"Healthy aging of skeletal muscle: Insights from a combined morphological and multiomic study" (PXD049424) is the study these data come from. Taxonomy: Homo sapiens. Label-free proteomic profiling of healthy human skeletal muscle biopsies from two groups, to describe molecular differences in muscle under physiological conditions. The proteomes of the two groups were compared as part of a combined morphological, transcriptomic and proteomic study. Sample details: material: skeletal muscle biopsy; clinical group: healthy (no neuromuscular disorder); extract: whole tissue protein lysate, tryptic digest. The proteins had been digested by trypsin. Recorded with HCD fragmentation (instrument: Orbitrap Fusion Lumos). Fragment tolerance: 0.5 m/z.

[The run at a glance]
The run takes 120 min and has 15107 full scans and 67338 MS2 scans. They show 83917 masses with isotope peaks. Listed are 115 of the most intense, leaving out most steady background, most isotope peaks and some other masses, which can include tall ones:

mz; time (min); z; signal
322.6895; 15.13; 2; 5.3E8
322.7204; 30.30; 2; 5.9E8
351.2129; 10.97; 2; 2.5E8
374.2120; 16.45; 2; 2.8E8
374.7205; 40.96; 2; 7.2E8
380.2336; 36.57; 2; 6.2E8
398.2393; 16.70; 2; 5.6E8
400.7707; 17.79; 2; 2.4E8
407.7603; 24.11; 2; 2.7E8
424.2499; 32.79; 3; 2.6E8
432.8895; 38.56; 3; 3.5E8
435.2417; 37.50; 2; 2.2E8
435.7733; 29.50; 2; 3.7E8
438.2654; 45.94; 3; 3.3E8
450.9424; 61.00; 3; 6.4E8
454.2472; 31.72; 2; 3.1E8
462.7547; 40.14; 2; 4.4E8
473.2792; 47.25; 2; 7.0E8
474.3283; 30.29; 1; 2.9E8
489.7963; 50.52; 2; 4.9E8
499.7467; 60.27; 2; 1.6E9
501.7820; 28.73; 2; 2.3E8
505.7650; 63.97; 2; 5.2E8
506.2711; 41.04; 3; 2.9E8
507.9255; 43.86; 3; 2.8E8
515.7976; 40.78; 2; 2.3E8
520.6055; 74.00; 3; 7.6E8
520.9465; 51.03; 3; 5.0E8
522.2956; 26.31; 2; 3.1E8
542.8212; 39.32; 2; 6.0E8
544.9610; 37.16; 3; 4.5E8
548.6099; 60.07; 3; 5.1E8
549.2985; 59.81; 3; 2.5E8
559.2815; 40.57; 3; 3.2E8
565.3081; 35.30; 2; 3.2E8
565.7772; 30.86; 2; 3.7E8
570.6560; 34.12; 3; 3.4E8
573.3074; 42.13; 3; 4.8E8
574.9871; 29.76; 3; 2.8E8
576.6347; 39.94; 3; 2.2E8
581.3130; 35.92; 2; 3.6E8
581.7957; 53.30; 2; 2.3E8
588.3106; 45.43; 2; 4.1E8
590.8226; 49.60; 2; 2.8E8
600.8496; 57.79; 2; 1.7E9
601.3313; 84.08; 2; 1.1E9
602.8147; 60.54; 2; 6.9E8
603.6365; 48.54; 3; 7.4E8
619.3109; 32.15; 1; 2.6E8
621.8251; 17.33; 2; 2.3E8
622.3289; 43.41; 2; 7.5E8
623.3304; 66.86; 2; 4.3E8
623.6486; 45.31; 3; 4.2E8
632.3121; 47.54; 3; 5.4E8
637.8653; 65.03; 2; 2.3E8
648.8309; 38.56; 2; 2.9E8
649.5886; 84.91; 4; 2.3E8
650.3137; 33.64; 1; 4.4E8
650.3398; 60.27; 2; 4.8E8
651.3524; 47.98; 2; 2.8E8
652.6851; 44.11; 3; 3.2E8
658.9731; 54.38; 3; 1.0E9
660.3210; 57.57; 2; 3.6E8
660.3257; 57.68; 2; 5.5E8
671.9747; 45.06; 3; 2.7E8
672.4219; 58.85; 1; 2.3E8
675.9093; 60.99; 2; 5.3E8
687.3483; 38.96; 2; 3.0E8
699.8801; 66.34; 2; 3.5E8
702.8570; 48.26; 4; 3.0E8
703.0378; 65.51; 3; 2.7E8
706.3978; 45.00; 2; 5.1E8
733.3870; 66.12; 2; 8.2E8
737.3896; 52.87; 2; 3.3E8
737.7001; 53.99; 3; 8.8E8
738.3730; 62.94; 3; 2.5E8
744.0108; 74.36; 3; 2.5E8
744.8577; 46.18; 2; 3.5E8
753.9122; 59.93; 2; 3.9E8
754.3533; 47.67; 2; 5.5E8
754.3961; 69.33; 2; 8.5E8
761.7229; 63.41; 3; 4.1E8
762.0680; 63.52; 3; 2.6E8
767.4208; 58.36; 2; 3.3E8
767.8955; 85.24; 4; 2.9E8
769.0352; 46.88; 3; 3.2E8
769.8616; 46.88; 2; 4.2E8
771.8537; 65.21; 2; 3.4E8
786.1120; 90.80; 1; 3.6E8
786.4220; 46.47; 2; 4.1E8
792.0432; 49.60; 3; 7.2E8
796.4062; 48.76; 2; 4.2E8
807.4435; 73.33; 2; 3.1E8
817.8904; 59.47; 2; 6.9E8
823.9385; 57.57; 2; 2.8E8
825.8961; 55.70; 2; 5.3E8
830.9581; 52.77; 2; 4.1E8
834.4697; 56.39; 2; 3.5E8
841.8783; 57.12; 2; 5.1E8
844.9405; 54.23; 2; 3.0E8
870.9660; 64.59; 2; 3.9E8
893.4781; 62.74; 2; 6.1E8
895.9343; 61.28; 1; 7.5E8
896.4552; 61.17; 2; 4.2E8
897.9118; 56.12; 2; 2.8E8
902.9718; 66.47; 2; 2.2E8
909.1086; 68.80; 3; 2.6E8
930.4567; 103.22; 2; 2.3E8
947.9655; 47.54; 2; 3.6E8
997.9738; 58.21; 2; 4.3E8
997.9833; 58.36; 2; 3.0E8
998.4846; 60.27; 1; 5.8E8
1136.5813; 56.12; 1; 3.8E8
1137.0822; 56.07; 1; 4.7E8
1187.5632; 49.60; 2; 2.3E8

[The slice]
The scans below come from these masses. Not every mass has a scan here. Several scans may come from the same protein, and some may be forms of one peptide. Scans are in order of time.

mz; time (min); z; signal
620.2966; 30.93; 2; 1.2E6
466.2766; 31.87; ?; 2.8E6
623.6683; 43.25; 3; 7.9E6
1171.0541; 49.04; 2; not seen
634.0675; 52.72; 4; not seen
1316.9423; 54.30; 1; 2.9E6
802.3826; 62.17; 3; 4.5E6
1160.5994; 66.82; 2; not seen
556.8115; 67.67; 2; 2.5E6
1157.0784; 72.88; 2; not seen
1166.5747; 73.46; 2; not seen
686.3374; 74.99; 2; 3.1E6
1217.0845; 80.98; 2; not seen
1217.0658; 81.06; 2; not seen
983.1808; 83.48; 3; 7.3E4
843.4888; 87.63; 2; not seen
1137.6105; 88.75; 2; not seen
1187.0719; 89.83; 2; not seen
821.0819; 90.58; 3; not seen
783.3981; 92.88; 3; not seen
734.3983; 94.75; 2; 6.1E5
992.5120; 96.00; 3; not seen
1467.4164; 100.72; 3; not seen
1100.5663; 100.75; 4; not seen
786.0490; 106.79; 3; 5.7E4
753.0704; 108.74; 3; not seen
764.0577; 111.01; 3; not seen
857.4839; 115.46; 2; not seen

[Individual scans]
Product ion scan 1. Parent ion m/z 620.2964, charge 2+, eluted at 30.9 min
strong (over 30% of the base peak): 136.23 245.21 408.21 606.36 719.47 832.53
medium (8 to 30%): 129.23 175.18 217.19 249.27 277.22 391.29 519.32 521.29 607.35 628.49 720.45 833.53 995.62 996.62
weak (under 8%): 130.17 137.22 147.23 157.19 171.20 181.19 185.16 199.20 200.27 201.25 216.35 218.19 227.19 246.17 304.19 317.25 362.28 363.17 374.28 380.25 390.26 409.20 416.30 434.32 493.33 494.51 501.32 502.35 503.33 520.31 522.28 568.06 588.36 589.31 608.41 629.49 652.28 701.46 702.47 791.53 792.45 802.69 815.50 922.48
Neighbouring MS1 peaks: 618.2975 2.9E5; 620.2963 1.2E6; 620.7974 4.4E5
Putative peptide: DEYLISQSER (confidence 0.99)
Annotation: 136.23 Y immonium; 157.19 y1-H2O; 175.18 y1; 217.19 a2; 227.19 b2-H2O; 245.21 b2; 304.19 y2; 374.28 y3-NH3; 380.25 a3; 390.26 b3-H2O; 391.29 y3; 408.21 b3; 409.20 b3 M+1; 493.33 a4; 501.32 y4-H2O; 502.35 y4-NH3; 519.32 y4; 520.31 y4 M+1; 521.29 b4; 522.28 b4 M+1; 588.36 y5-H2O; 589.31 y5-NH3; 606.36 y5; 607.35 y5 M+1; 701.46 y6-H2O; 719.47 y6; 720.45 y6 M+1; 815.50 y7-NH3; 832.53 y7; 833.53 y7 M+1; 995.62 y8; 996.62 y8 M+1

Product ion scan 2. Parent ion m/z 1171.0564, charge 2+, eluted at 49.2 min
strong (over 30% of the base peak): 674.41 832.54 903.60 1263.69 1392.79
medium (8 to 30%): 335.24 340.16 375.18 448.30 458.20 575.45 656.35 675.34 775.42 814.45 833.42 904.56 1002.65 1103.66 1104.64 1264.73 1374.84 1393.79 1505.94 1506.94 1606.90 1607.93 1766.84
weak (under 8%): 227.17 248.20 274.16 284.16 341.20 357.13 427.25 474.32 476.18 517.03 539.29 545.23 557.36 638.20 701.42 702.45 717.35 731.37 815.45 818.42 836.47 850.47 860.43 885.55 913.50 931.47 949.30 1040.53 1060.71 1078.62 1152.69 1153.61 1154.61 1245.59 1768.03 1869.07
Putative peptide: VTTGDTC(cam)TLEC(cam)TVAGTPELSTK (confidence 0.99)
Annotation: 248.20 y2; 274.16 a3; 284.16 b3-H2O; 335.24 y3; 448.30 y4; 474.32 b5; 557.36 b6-H2O; 575.45 b6; 656.35 y6-H2O; 674.41 y6; 675.34 y6 M+1; 717.35 b7-H2O; 775.42 y7; 814.45 y8-H2O; 818.42 b8-H2O; 832.54 y8; 833.42 y8 M+1; 836.47 b8; 885.55 y9-H2O; 903.60 y9; 904.56 y9 M+1; 931.47 b9-H2O; 1002.65 y10; 1078.62 b10; 1103.66 y11; 1104.64 y11 M+1; 1245.59 y12-H2O; 1263.69 y12; 1264.73 y12 M+1; 1392.79 y13; 1393.79 y13 M+1; 1505.94 y14; 1506.94 y14 M+1; 1606.90 y15; 1607.93 y15 M+1; 1766.84 y16; 1768.03 y16 M+1

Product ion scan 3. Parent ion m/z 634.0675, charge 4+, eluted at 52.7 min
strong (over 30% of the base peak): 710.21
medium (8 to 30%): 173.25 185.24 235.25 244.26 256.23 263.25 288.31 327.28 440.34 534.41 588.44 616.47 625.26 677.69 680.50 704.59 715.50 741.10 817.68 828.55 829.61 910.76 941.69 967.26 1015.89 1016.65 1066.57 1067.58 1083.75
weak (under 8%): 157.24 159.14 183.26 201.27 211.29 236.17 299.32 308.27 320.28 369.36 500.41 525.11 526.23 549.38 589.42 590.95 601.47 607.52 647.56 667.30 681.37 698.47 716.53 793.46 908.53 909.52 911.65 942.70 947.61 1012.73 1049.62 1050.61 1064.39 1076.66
Putative peptide: VYGSPPISVSWFHEGNEISSGRK (confidence 0.99)
Annotation: 159.14 W immonium; 235.25 a2; 263.25 b2; 320.28 b3; 534.41 y5; 647.56 y6; 677.69 y18+++; 817.68 y14++; 910.76 y16++; 947.61 y9; 967.26 y17++; 1015.89 y18++; 1076.66 y10

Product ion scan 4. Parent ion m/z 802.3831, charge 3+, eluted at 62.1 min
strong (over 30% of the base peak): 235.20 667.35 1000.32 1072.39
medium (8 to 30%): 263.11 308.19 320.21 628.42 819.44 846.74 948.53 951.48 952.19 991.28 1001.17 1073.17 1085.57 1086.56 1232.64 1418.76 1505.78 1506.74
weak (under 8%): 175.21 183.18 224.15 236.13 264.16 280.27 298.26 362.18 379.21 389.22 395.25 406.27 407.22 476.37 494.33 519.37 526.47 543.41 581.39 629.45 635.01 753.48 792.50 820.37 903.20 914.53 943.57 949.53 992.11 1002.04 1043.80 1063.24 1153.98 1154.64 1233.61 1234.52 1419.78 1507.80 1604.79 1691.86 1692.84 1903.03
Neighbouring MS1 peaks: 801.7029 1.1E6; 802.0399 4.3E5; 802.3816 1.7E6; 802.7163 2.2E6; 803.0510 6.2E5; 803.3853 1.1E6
Against scan 3, the neutral mass is about 128.11 Da lighter. Recurring here: scan 3's b2 and b3. Shifted by that mass, divided by the ion's charge: that scan's y5 to 406.27 (y4 here), y6 to 519.37 (y5 here), y9 to 819.44 (y8 here), y10 to 948.53 (y9 here), y14++ to 753.48 (y13++ here).
Putative peptide: VYGSPPISVSWFHEGNEISSGR (confidence 0.90)
Annotation: 175.21 y1; 235.20 a2; 263.11 b2; 320.21 b3; 379.21 a4; 406.27 y4; 476.37 a5; 494.33 b10++; 519.37 y5; 543.41 y10++; 667.35 y18+++; 753.48 y13++; 819.44 y8; 820.37 y8 M+1; 846.74 y15++; 903.20 y16++; 948.53 y9; 949.53 y9 M+1; 951.48 y17++; 991.28 y18-H2O++; 1000.32 y18++; 1043.80 y19++; 1063.24 y20-H2O++; 1072.39 y20++; 1085.57 y10; 1086.56 y10 M+1; 1232.64 y11; 1233.61 y11 M+1; 1418.76 y12; 1419.78 y12 M+1; 1505.78 y13; 1506.74 y13 M+1; 1604.79 y14; 1691.86 y15; 1692.84 y15 M+1

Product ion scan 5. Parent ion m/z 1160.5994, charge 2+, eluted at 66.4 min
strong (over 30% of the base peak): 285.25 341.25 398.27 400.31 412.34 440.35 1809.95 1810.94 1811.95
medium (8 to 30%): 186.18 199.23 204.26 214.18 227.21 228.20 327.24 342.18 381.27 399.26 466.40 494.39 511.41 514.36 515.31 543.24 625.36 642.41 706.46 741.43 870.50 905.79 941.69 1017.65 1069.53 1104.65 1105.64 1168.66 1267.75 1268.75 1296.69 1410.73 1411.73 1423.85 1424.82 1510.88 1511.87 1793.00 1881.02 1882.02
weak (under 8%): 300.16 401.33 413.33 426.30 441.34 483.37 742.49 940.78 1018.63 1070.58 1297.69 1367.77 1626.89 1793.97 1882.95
Putative peptide: IINVAPSDSGVYSFEVQNPVGK (confidence 0.99)
Annotation: 186.18 y2-H2O; 199.23 a2; 204.26 y2; 227.21 b2; 285.25 y3-H2O; 341.25 b3; 400.31 y4; 401.33 y4 M+1; 412.34 a4; 440.35 b4; 441.34 b4 M+1; 483.37 a5; 494.39 b5-NH3; 511.41 b5; 514.36 y5; 625.36 y6-NH3 or y11-H2O++; 642.41 y6; 741.43 y7; 742.49 y7 M+1; 870.50 y8; 905.79 y17++; 1017.65 y9; 1018.63 y9 M+1; 1104.65 y10; 1105.64 y10 M+1; 1267.75 y11; 1268.75 y11 M+1; 1423.85 y13; 1424.82 y13 M+1; 1510.88 y14; 1511.87 y14 M+1; 1809.95 y17; 1810.94 y17 M+1; 1881.02 y18

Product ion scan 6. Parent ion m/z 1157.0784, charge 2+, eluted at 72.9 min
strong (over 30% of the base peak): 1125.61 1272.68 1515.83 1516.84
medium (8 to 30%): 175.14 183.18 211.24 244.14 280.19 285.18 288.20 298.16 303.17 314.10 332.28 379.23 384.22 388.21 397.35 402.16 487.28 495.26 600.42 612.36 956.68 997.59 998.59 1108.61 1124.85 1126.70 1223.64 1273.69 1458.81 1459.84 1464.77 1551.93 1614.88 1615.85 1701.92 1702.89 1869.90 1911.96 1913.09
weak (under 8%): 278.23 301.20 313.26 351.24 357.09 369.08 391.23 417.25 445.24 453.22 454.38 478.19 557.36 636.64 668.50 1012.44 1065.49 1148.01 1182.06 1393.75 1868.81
Putative peptide: VSGSAPISVGWFQD(-h2o)GNEIVSGPK (confidence 0.65); alternatively VSGSAPISVGWFQDGNE(-h2o)IVSGPK (confidence 0.20)
Annotation (top candidate): 244.14 b3 or y2; 301.20 y3; 303.17 a4; 313.26 b4-H2O; 384.22 b5-H2O; 388.21 y4; 402.16 b5; 487.28 y5; 600.42 y6; 612.36 b7; 956.68 y18++; 997.59 y10; 998.59 y10 M+1; 1108.61 y11-NH3; 1125.61 y11; 1126.70 y11 M+1; 1148.01 parent-H2O++; 1272.68 y12; 1273.69 y12 M+1; 1458.81 y13; 1459.84 y13 M+1; 1515.83 y14; 1516.84 y14 M+1; 1614.88 y15; 1615.85 y15 M+1; 1701.92 y16; 1702.89 y16 M+1; 1911.96 y18; 1913.09 y18 M+1

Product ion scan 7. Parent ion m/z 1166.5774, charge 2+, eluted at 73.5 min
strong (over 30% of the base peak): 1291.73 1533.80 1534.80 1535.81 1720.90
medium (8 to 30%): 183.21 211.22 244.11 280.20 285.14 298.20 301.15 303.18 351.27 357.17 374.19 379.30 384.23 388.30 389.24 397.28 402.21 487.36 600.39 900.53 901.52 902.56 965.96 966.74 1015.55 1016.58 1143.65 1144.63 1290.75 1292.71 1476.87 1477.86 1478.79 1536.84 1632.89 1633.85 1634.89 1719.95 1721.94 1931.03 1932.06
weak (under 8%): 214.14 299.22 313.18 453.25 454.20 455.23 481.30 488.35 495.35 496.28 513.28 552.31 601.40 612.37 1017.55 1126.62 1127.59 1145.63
Putative peptide: VSGSAPISVGWFQDGN(deam)EIVSGPK (confidence 0.45); alternatively VSGSAPISVGWFQ(deam)DGNEIVSGPK (confidence 0.45)
Annotation (top candidate): 244.11 b3 or y2; 301.15 y3; 303.18 a4; 313.18 b4-H2O; 374.19 a5; 384.23 b5-H2O; 388.30 y4; 389.24 y4 M+1; 402.21 b5; 481.30 b6-H2O; 487.36 y5; 488.35 y5 M+1; 600.39 y6; 612.37 b7; 901.52 y9; 902.56 y9 M+1; 965.96 y18++; 1016.58 y10; 1017.55 y10 M+1; 1126.62 y11-H2O; 1127.59 y11-NH3; 1144.63 y11; 1145.63 y11 M+1; 1291.73 y12; 1292.71 y12 M+1; 1477.86 y13; 1478.79 y13 M+1; 1534.80 y14; 1535.81 y14 M+1; 1633.85 y15; 1634.89 y15 M+1; 1720.90 y16; 1721.94 y16 M+1; 1931.03 y18; 1932.06 y18 M+1

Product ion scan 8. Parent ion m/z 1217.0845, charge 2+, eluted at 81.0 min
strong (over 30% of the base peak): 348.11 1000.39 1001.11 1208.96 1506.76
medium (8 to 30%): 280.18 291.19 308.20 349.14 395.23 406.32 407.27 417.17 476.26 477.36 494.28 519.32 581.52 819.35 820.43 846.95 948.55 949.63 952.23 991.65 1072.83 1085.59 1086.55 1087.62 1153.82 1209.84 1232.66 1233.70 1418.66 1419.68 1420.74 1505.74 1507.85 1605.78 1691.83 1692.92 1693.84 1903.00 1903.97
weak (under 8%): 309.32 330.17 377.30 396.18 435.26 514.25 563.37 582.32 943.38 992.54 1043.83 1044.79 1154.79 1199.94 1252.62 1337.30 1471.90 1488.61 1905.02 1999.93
Relative to scan 4, the neutral mass is about 28.03 Da heavier. Shared peaks include that scan's y9, y10, y11, y12, y13, y15, y18++ and y19++. Shifted by that mass: that scan's b2 to 291.19, b3 to 348.11.
Putative peptide: (fo)-VYGSPPISVSWFHEGNEISSGR (confidence 0.90)
Annotation: 291.19 b2; 330.17 b3-H2O; 348.11 b3; 406.32 y4; 417.17 b4-H2O; 435.26 b4; 514.25 b5-H2O; 519.32 y5; 819.35 y8; 948.55 y9; 1000.39 y18++; 1043.83 y19++; 1085.59 y10; 1153.82 y21++; 1208.96 parent-NH3++; 1232.66 y11; 1418.66 y12; 1488.61 y13-NH3; 1505.74 y13; 1691.83 y15; 1999.93 a18

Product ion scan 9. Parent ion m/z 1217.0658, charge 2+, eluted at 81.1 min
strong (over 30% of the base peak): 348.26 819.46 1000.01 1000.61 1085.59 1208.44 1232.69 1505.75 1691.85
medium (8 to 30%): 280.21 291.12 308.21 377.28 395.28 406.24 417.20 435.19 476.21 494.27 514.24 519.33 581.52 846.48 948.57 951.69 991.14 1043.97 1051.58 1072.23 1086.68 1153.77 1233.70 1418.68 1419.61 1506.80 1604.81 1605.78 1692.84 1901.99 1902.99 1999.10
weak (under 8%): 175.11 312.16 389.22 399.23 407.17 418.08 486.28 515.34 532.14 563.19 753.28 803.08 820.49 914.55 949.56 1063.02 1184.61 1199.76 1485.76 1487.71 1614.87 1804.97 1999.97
Same precursor as scan 8 and at about the same time. Shared peaks include scan 8's y10, y11, y12, y13, y15, y18++, y19++ and y21++.
Putative peptide: (fo)-VYGSPPISVSWFHEGNEISSGR (confidence 0.80)
Annotation: 175.11 y1; 291.12 b2; 348.26 b3; 389.22 y4-NH3; 406.24 y4; 417.20 b4-H2O; 418.08 b4-H2O M+1; 435.19 b4; 514.24 b5-H2O; 519.33 y5; 753.28 y13++; 803.08 y14++; 819.46 y8; 820.49 y8 M+1; 846.48 y15++; 948.57 y9; 949.56 y9 M+1; 951.69 y17++; 991.14 y18-H2O++; 1000.01 y18++; 1043.97 y19++; 1063.02 y20-H2O++; 1072.23 y20++; 1085.59 y10; 1086.68 y10 M+1; 1153.77 y21++; 1184.61 b11-NH3; 1208.44 parent-H2O++; 1232.69 y11; 1233.70 y11 M+1; 1418.68 y12; 1419.61 y12 M+1; 1485.76 b13; 1487.71 y13-H2O; 1505.75 y13; 1506.80 y13 M+1; 1604.81 y14; 1605.78 y14 M+1; 1614.87 b14; 1691.85 y15; 1692.84 y15 M+1; 1804.97 y16; 1901.99 y17; 1902.99 y17 M+1; 1999.10 y18; 1999.97 y18 M+1

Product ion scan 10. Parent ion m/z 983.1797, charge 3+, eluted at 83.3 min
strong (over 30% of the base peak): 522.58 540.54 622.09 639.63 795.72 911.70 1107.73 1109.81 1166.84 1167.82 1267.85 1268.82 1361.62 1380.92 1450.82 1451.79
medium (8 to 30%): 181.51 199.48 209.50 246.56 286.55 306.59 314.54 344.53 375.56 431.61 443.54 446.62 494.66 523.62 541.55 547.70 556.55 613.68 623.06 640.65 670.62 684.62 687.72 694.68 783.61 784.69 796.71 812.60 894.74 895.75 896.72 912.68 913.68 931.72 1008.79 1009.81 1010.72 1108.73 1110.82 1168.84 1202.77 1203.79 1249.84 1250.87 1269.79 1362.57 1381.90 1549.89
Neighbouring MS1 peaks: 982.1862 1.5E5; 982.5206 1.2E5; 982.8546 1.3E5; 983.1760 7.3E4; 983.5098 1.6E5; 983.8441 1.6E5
Putative peptide: EPPSFVQKPDPMDVLTGTNVTFTSIVK (confidence 0.99)
Annotation: 446.62 y4; 694.68 y6; 795.72 y7; 796.71 y7 M+1; 894.74 y8; 895.75 y8 M+1; 1008.79 y9; 1009.81 y9 M+1; 1107.73 b10-H2O; 1109.81 y10; 1110.82 y10 M+1; 1166.84 y11; 1167.82 y11 M+1; 1249.84 y12-H2O; 1267.85 y12; 1268.82 y12 M+1; 1361.62 y25++; 1380.92 y13; 1381.90 y13 M+1; 1450.82 b13-H2O; 1451.79 b13-H2O M+1; 1549.89 b14-H2O

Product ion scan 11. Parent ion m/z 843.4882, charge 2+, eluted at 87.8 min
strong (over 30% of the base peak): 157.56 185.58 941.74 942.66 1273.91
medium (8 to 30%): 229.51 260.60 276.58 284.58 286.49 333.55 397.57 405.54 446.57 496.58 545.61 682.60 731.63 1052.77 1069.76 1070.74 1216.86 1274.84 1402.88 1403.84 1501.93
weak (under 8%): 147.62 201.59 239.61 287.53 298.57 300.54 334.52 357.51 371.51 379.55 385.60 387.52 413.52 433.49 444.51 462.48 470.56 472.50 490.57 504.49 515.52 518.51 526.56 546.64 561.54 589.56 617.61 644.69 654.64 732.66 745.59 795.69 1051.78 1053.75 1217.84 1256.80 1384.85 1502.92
Putative peptide: AIVEGFQPISVVWLK (confidence 0.99)
Annotation: 157.56 a2; 185.58 b2; 260.60 y2; 284.58 b3; 385.60 a4; 413.52 b4; 446.57 y3; 470.56 b5; 545.61 y4; 546.64 y4 M+1; 589.56 a6; 617.61 b6; 644.69 y5; 731.63 y6; 732.66 y6 M+1; 745.59 b7; 941.74 y8; 942.66 y8 M+1; 1051.78 y9-H2O; 1052.77 y9-NH3; 1053.75 y9-NH3 M+1; 1069.76 y9; 1070.74 y9 M+1; 1216.86 y10; 1217.84 y10 M+1; 1256.80 y11-NH3; 1273.91 y11; 1274.84 y11 M+1; 1384.85 y12-H2O; 1402.88 y12; 1403.84 y12 M+1; 1501.93 y13; 1502.92 y13 M+1

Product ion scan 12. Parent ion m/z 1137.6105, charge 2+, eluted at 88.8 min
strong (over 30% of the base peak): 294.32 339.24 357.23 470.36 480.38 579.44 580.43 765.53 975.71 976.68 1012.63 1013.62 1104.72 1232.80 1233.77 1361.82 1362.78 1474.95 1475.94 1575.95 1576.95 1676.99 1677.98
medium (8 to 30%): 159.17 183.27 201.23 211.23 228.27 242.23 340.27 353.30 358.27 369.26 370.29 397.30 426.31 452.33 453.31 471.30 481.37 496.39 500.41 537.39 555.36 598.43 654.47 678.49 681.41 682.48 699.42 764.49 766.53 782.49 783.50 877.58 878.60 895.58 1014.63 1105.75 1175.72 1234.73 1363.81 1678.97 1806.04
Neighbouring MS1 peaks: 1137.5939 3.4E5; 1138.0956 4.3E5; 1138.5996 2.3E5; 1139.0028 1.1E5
Putative peptide: EVQLQTTIEGAEPISVVWFK (confidence 0.99)
Annotation: 159.17 W immonium; 201.23 a2; 211.23 b2-H2O; 294.32 y2; 339.24 b3-H2O; 357.23 b3; 358.27 b3 M+1; 452.33 b4-H2O; 470.36 b4; 471.30 b4 M+1; 480.38 y3; 481.37 y3 M+1; 579.44 y4; 598.43 b5; 678.49 y5; 681.41 b6-H2O; 682.48 b6-NH3; 699.42 b6; 765.53 y6; 766.53 y6 M+1; 782.49 b7-H2O; 783.50 b7-NH3; 878.60 y7; 895.58 b8-H2O; 975.71 y8; 976.68 y8 M+1; 1104.72 y9; 1105.75 y9 M+1; 1175.72 y10; 1232.80 y11; 1233.77 y11 M+1; 1361.82 y12; 1362.78 y12 M+1; 1474.95 y13; 1475.94 y13 M+1; 1575.95 y14; 1576.95 y14 M+1; 1676.99 y15; 1677.98 b16-H2O

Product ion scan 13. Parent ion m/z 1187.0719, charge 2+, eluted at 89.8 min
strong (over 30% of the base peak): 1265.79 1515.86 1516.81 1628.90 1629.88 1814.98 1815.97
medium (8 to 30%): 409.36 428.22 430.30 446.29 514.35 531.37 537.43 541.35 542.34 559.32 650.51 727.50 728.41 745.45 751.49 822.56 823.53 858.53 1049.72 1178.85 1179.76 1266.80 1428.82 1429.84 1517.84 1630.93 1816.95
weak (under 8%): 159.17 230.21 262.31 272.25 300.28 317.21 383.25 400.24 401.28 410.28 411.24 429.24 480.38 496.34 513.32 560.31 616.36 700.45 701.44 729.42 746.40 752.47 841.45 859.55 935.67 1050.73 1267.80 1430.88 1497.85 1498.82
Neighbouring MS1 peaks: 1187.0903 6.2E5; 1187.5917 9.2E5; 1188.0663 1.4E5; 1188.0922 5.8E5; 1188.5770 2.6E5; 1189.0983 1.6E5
Putative peptide: ESDNIWISYSENIATLQFSR (confidence 0.99)
Annotation: 159.17 W immonium; 262.31 y2; 409.36 y3; 428.22 b4-H2O; 446.29 b4; 531.37 a5; 537.43 y4; 541.35 b5-H2O; 559.32 b5; 560.31 b5 M+1; 650.51 y5; 727.50 b6-H2O; 728.41 b6-NH3; 729.42 b6-NH3 M+1; 745.45 b6; 746.40 b6 M+1; 751.49 y6; 752.47 y6 M+1; 822.56 y7; 823.53 y7 M+1; 841.45 b7-NH3; 858.53 b7; 859.55 b7 M+1; 935.67 y8; 1049.72 y9; 1050.73 y9 M+1; 1265.79 y11; 1266.80 y11 M+1; 1428.82 y12; 1429.84 y12 M+1; 1497.85 y13-H2O; 1498.82 y13-NH3; 1515.86 y13; 1516.81 y13 M+1; 1628.90 y14; 1629.88 y14 M+1; 1814.98 y15

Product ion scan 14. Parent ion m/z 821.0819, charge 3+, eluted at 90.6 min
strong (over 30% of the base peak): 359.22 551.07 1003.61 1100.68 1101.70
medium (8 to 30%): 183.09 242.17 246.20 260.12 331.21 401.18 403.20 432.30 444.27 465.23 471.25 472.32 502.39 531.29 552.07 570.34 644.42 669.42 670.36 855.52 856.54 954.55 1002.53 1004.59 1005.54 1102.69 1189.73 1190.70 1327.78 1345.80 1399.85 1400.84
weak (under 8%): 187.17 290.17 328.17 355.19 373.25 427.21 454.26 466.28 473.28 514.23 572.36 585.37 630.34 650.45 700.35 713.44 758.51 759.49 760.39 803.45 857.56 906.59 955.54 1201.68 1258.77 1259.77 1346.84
Putative peptide: GSDVILQC(cam)EISGTPPFEVVWVK as its M+1 isotope (confidence 0.80)
Annotation: 242.17 b3-H2O; 246.20 y2; 260.12 b3; 331.21 a4; 359.22 b4; 432.30 y3; 444.27 a5; 472.32 b5; 473.28 b5 M+1; 502.39 y8++; 531.29 y4; 551.07 y9++; 585.37 b6; 713.44 b7; 855.52 b8-H2O; 906.59 y7; 1002.53 b9; 1003.61 y8; 1004.59 y8 M+1; 1100.68 y9; 1101.70 y9 M+1; 1201.68 y10; 1258.77 y11; 1259.77 b12; 1327.78 y12-H2O; 1345.80 y12; 1346.84 y12 M+1

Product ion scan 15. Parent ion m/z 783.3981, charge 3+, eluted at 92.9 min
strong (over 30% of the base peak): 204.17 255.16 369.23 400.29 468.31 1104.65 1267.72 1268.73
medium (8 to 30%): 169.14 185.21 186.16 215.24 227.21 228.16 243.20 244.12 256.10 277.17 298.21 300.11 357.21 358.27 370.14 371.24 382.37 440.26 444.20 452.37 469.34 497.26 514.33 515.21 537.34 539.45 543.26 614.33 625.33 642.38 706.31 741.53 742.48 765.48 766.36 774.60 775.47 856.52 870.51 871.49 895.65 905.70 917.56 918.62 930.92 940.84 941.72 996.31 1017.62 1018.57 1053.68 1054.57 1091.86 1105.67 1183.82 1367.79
Against scan 5, this peptide measures about 27.99 Da heavier. Shared peaks include scan 5's y5, y6, y7, y8, y9, y10, y11 and y17++. Shifted by that mass: scan 5's b2 to 255.16, b3 to 369.23, b4 to 468.31, b5 to 539.45.
Putative peptide: (fo)-IINVAPSDSGVYSFEVQNPVGK (confidence 0.90)
Annotation: 186.16 y2-H2O; 204.17 y2; 227.21 a2; 255.16 b2; 369.23 b3; 370.14 b3 M+1; 400.29 y4; 468.31 b4; 469.34 b4 M+1; 497.26 y5-NH3; 514.33 y5; 539.45 b5; 625.33 y6-NH3 or y11-H2O++; 642.38 y6; 741.53 y7; 742.48 y7 M+1; 870.51 y8; 871.49 y8 M+1; 905.70 y17++; 1017.62 y9; 1018.57 y9 M+1; 1104.65 y10; 1105.67 y10 M+1; 1267.72 y11; 1268.73 y11 M+1

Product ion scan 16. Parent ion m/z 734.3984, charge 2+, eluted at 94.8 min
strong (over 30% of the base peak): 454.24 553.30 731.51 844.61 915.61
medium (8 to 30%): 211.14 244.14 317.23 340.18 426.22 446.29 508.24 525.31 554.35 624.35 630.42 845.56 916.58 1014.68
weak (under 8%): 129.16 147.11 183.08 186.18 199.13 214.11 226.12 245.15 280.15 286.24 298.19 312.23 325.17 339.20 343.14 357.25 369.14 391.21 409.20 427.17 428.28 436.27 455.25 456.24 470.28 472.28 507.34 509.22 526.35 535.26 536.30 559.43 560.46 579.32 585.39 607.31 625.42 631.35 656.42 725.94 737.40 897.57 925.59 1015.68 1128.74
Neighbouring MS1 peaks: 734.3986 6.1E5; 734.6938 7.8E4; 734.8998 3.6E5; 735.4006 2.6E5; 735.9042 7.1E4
Putative peptide: NELVEPRRETPK (confidence 0.30); alternatively LRSAPAYK(fo)MQFK (confidence 0.05); alternatively (fo)-LRSAPAYKMQFK (confidence 0.05)
Annotation (top candidate): 129.16 y1-H2O; 147.11 y1; 244.14 b2 or y2; 339.20 b3-H2O; 340.18 b3-NH3; 357.25 b3; 553.30 b9-H2O++; 585.39 b5; 630.42 y5; 631.35 y5 M+1

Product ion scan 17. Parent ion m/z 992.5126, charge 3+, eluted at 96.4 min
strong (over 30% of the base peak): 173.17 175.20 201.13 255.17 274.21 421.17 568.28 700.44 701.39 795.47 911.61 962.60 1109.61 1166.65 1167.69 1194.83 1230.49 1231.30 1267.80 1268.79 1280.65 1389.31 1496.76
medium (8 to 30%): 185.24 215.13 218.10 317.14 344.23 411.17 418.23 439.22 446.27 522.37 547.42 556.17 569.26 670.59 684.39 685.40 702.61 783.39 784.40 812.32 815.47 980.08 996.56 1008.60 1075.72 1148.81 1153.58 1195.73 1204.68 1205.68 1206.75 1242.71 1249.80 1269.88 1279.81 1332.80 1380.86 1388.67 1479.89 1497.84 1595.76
Against scan 10, this peptide measures about 28.00 Da heavier. The peaks in common include scan 10's y4, y7, y9, y10, y11, y12 and y13.
Putative peptide: (fo)-EPPSFVQKPDPMDVLTGTNVTFTSIVK (confidence 0.75)
Annotation: 255.17 b2; 274.21 y5++; 421.17 b4-H2O; 439.22 b4; 446.27 y4; 547.42 y5; 568.28 b5-H2O; 685.40 b6; 795.47 y7; 1008.60 y9; 1109.61 y10; 1153.58 b10; 1166.65 y11; 1167.69 y11 M+1; 1249.80 y12-H2O; 1267.80 y12; 1268.79 y12 M+1; 1380.86 y13; 1479.89 y14; 1496.76 b13; 1497.84 b13 M+1; 1595.76 b14

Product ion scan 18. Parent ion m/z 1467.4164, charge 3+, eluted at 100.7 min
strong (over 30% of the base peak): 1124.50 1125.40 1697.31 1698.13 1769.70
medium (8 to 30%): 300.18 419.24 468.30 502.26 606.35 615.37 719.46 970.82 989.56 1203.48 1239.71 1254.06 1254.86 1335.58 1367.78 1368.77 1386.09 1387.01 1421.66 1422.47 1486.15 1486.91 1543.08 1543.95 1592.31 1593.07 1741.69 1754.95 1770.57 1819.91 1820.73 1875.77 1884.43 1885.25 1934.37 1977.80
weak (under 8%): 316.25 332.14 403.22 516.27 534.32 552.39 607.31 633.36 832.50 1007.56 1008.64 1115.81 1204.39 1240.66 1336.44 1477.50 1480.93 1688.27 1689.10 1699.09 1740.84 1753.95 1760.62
Putative peptide: none found

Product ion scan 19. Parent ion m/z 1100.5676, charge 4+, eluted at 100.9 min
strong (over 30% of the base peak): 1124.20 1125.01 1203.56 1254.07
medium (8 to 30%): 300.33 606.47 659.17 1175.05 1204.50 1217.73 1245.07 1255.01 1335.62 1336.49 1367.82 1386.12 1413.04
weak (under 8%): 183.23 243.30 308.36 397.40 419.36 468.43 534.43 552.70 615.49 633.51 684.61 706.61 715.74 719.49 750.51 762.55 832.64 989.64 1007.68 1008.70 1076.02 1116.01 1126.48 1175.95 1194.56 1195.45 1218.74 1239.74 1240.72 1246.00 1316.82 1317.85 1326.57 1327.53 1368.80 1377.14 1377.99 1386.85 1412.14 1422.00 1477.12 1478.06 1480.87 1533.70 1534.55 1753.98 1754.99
Relative to scan 1, the neutral mass is about 3159.66 Da heavier. Recurring here: that scan's y5, y6 and y7.
Putative peptide: LADFSVETGSPIVLEATYTGTPPISVSWIKDEYLISQSER (confidence 0.99)
Annotation: 300.33 b3; 419.36 a4; 534.43 b5; 606.47 y5; 615.49 b6-H2O; 633.51 b6; 659.17 b13++; 684.61 y11++; 719.49 y6; 762.55 b7; 832.64 y7; 989.64 b10-H2O; 1007.68 b10; 1008.70 b10 M+1; 1124.20 y19++; 1175.05 y20++; 1203.56 y21++; 1217.73 b12; 1218.74 b12 M+1; 1239.74 y10; 1240.72 y10 M+1; 1245.07 y22-H2O++ or y22-NH3++; 1254.07 y22++; 1316.82 b13; 1317.85 b13 M+1; 1335.62 y23++; 1367.82 y11; 1368.80 y11 M+1; 1386.12 y24++; 1480.87 y12; 1753.98 y14; 1754.99 y14 M+1

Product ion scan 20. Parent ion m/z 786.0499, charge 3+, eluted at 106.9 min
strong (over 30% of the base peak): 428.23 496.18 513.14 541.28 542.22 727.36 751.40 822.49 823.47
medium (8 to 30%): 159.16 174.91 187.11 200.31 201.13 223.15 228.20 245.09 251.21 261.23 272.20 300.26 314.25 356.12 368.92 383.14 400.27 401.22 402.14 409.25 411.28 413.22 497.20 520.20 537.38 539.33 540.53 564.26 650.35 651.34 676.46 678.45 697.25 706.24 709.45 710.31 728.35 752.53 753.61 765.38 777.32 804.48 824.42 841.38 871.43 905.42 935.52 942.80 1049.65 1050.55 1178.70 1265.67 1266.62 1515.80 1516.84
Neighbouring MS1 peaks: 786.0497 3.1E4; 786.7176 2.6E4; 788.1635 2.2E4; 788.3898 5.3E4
Putative peptide: unknown

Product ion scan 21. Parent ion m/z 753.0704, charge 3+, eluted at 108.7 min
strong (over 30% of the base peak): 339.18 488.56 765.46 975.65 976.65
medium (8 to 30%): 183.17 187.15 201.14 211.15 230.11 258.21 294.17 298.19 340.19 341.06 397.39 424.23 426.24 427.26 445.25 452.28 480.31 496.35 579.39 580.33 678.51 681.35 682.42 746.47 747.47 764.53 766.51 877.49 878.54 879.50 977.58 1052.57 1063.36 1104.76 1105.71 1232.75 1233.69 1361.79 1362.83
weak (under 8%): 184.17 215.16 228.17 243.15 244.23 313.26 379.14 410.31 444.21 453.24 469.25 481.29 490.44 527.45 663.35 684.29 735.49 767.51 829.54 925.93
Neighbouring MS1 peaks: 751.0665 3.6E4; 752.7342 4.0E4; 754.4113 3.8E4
Putative peptide: EVQLQ(-nh3)TTIEGAEPISVVWFK (confidence 0.30)
Annotation: 201.14 a2; 211.15 b2-H2O; 294.17 y2; 339.18 b3-H2O; 452.28 b4-H2O; 480.31 y3; 481.29 y3 M+1; 488.56 y8++; 579.39 y4; 678.51 y5; 681.35 y12++ or b13-H2O++; 765.46 y6; 766.51 y6 M+1; 878.54 y7; 975.65 y8; 976.65 y8 M+1; 1104.76 y9; 1105.71 y9 M+1; 1232.75 y11; 1233.69 y11 M+1; 1361.79 y12

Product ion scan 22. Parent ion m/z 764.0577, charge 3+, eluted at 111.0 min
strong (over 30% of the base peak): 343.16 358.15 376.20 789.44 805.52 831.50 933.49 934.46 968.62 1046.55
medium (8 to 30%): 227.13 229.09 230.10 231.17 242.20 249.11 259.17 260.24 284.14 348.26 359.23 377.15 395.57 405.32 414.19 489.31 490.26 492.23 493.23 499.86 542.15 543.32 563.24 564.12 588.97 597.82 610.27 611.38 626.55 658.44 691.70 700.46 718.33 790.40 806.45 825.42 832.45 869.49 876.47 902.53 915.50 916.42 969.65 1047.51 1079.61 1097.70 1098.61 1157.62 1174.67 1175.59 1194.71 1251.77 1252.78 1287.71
Putative peptide: (fo)-ISFIDNIATLQLGSPEASNSGK (confidence 0.90)
Annotation: 229.09 b2; 348.26 a3; 358.15 b3-H2O; 359.23 b3-H2O M+1; 376.20 b3; 377.15 b3 M+1; 405.32 y4; 489.31 b4; 492.23 y5; 493.23 y5 M+1; 563.24 y6; 564.12 y6 M+1; 700.46 b6-H2O; 718.33 b6; 789.44 y8; 790.40 y8 M+1; 831.50 b7; 832.45 b7 M+1; 876.47 y9; 902.53 b8; 933.49 y10; 934.46 y10 M+1; 1046.55 y11; 1047.51 y11 M+1; 1157.62 y12-NH3; 1174.67 y12; 1175.59 y12 M+1; 1287.71 y13

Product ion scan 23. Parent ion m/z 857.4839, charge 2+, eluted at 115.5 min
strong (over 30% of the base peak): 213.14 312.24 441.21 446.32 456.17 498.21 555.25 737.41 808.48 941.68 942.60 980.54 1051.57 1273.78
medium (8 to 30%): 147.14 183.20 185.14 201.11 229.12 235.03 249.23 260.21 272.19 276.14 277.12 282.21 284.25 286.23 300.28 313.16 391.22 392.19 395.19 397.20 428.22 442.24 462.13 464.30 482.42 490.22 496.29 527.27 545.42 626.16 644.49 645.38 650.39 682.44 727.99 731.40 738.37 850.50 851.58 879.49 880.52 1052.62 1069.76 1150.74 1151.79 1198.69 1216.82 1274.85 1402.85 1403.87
Compared with scan 11, this peptide measures about 27.99 Da heavier. Recurring here: that scan's y4, y5, y6, y8, y9, y10, y11 and y12. Moved by the same mass: that scan's b2 to 213.14, b3 to 312.24, b4 to 441.21, b5 to 498.21, b6 to 645.38.
Putative peptide: (fo)-AIVEGFQPISVVWLK (confidence 0.90)
Annotation: 147.14 y1; 185.14 a2; 213.14 b2; 260.21 y2; 284.25 a3; 312.24 b3; 428.22 y3-H2O; 441.21 b4; 442.24 b4 M+1; 446.32 y3; 498.21 b5; 545.42 y4; 644.49 y5; 645.38 b6; 731.40 y6; 941.68 y8; 942.60 y8 M+1; 1069.76 y9; 1216.82 y10; 1273.78 y11; 1274.85 y11 M+1; 1402.85 y12; 1403.87 y12 M+1

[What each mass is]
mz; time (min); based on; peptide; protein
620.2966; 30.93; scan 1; DEYLISQSER; TTN
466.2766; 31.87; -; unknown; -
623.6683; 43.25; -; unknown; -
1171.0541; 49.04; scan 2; VTTGDTC(cam)TLEC(cam)TVAGTPELSTK; TTN
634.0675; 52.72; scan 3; VYGSPPISVSWFHEGNEISSGRK; TTN
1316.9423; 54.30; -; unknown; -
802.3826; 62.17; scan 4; VYGSPPISVSWFHEGNEISSGR; TTN
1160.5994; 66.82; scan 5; IINVAPSDSGVYSFEVQNPVGK; TTN
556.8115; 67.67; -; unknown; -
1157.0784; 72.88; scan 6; VSGSAPISVGWFQD(-h2o)GNEIVSGPK (site uncertain); TTN
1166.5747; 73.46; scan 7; VSGSAPISVGWFQDGN(deam)EIVSGPK (site uncertain); TTN
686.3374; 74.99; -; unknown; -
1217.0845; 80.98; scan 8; (fo)-VYGSPPISVSWFHEGNEISSGR; TTN
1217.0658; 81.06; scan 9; (fo)-VYGSPPISVSWFHEGNEISSGR (uncertain); TTN, if the peptide is right
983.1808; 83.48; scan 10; EPPSFVQKPDPMDVLTGTNVTFTSIVK; TTN
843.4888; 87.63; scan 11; AIVEGFQPISVVWLK; TTN
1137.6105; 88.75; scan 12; EVQLQTTIEGAEPISVVWFK; TTN
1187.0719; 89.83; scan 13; ESDNIWISYSENIATLQFSR; TTN
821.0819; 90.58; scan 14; GSDVILQC(cam)EISGTPPFEVVWVK as its M+1 isotope (uncertain); TTN, if the peptide is right
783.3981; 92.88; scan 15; (fo)-IINVAPSDSGVYSFEVQNPVGK; TTN
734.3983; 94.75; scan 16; NELVEPRRETPK (only a guess); -
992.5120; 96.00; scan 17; (fo)-EPPSFVQKPDPMDVLTGTNVTFTSIVK (uncertain); TTN, if the peptide is right
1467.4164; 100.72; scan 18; unknown; -
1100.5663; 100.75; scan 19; LADFSVETGSPIVLEATYTGTPPISVSWIKDEYLISQSER; TTN
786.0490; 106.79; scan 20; unknown; -
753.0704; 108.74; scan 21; EVQLQ(-nh3)TTIEGAEPISVVWFK (only a guess); TTN, if the peptide is right
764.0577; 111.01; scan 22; (fo)-ISFIDNIATLQLGSPEASNSGK; TTN
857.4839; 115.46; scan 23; (fo)-AIVEGFQPISVVWLK; TTN

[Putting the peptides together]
- Scans 1, 2, 3, 4, 5, 6, 7, 8, 10, 11, 12, 13, 15, 19, 22 and 23: 12 peptides of Titin (TTN, Q8WZ42). These scans cover residues 7499-7513, 7527-7548, 7691-7713, 7860-7899, 8435-8454, 8462-8481, 8524-8545, 8572-8593, 8632-8654 and 8700-8726 of its 34350 residues. Scans 9, 14, 17 and 21 may belong here too.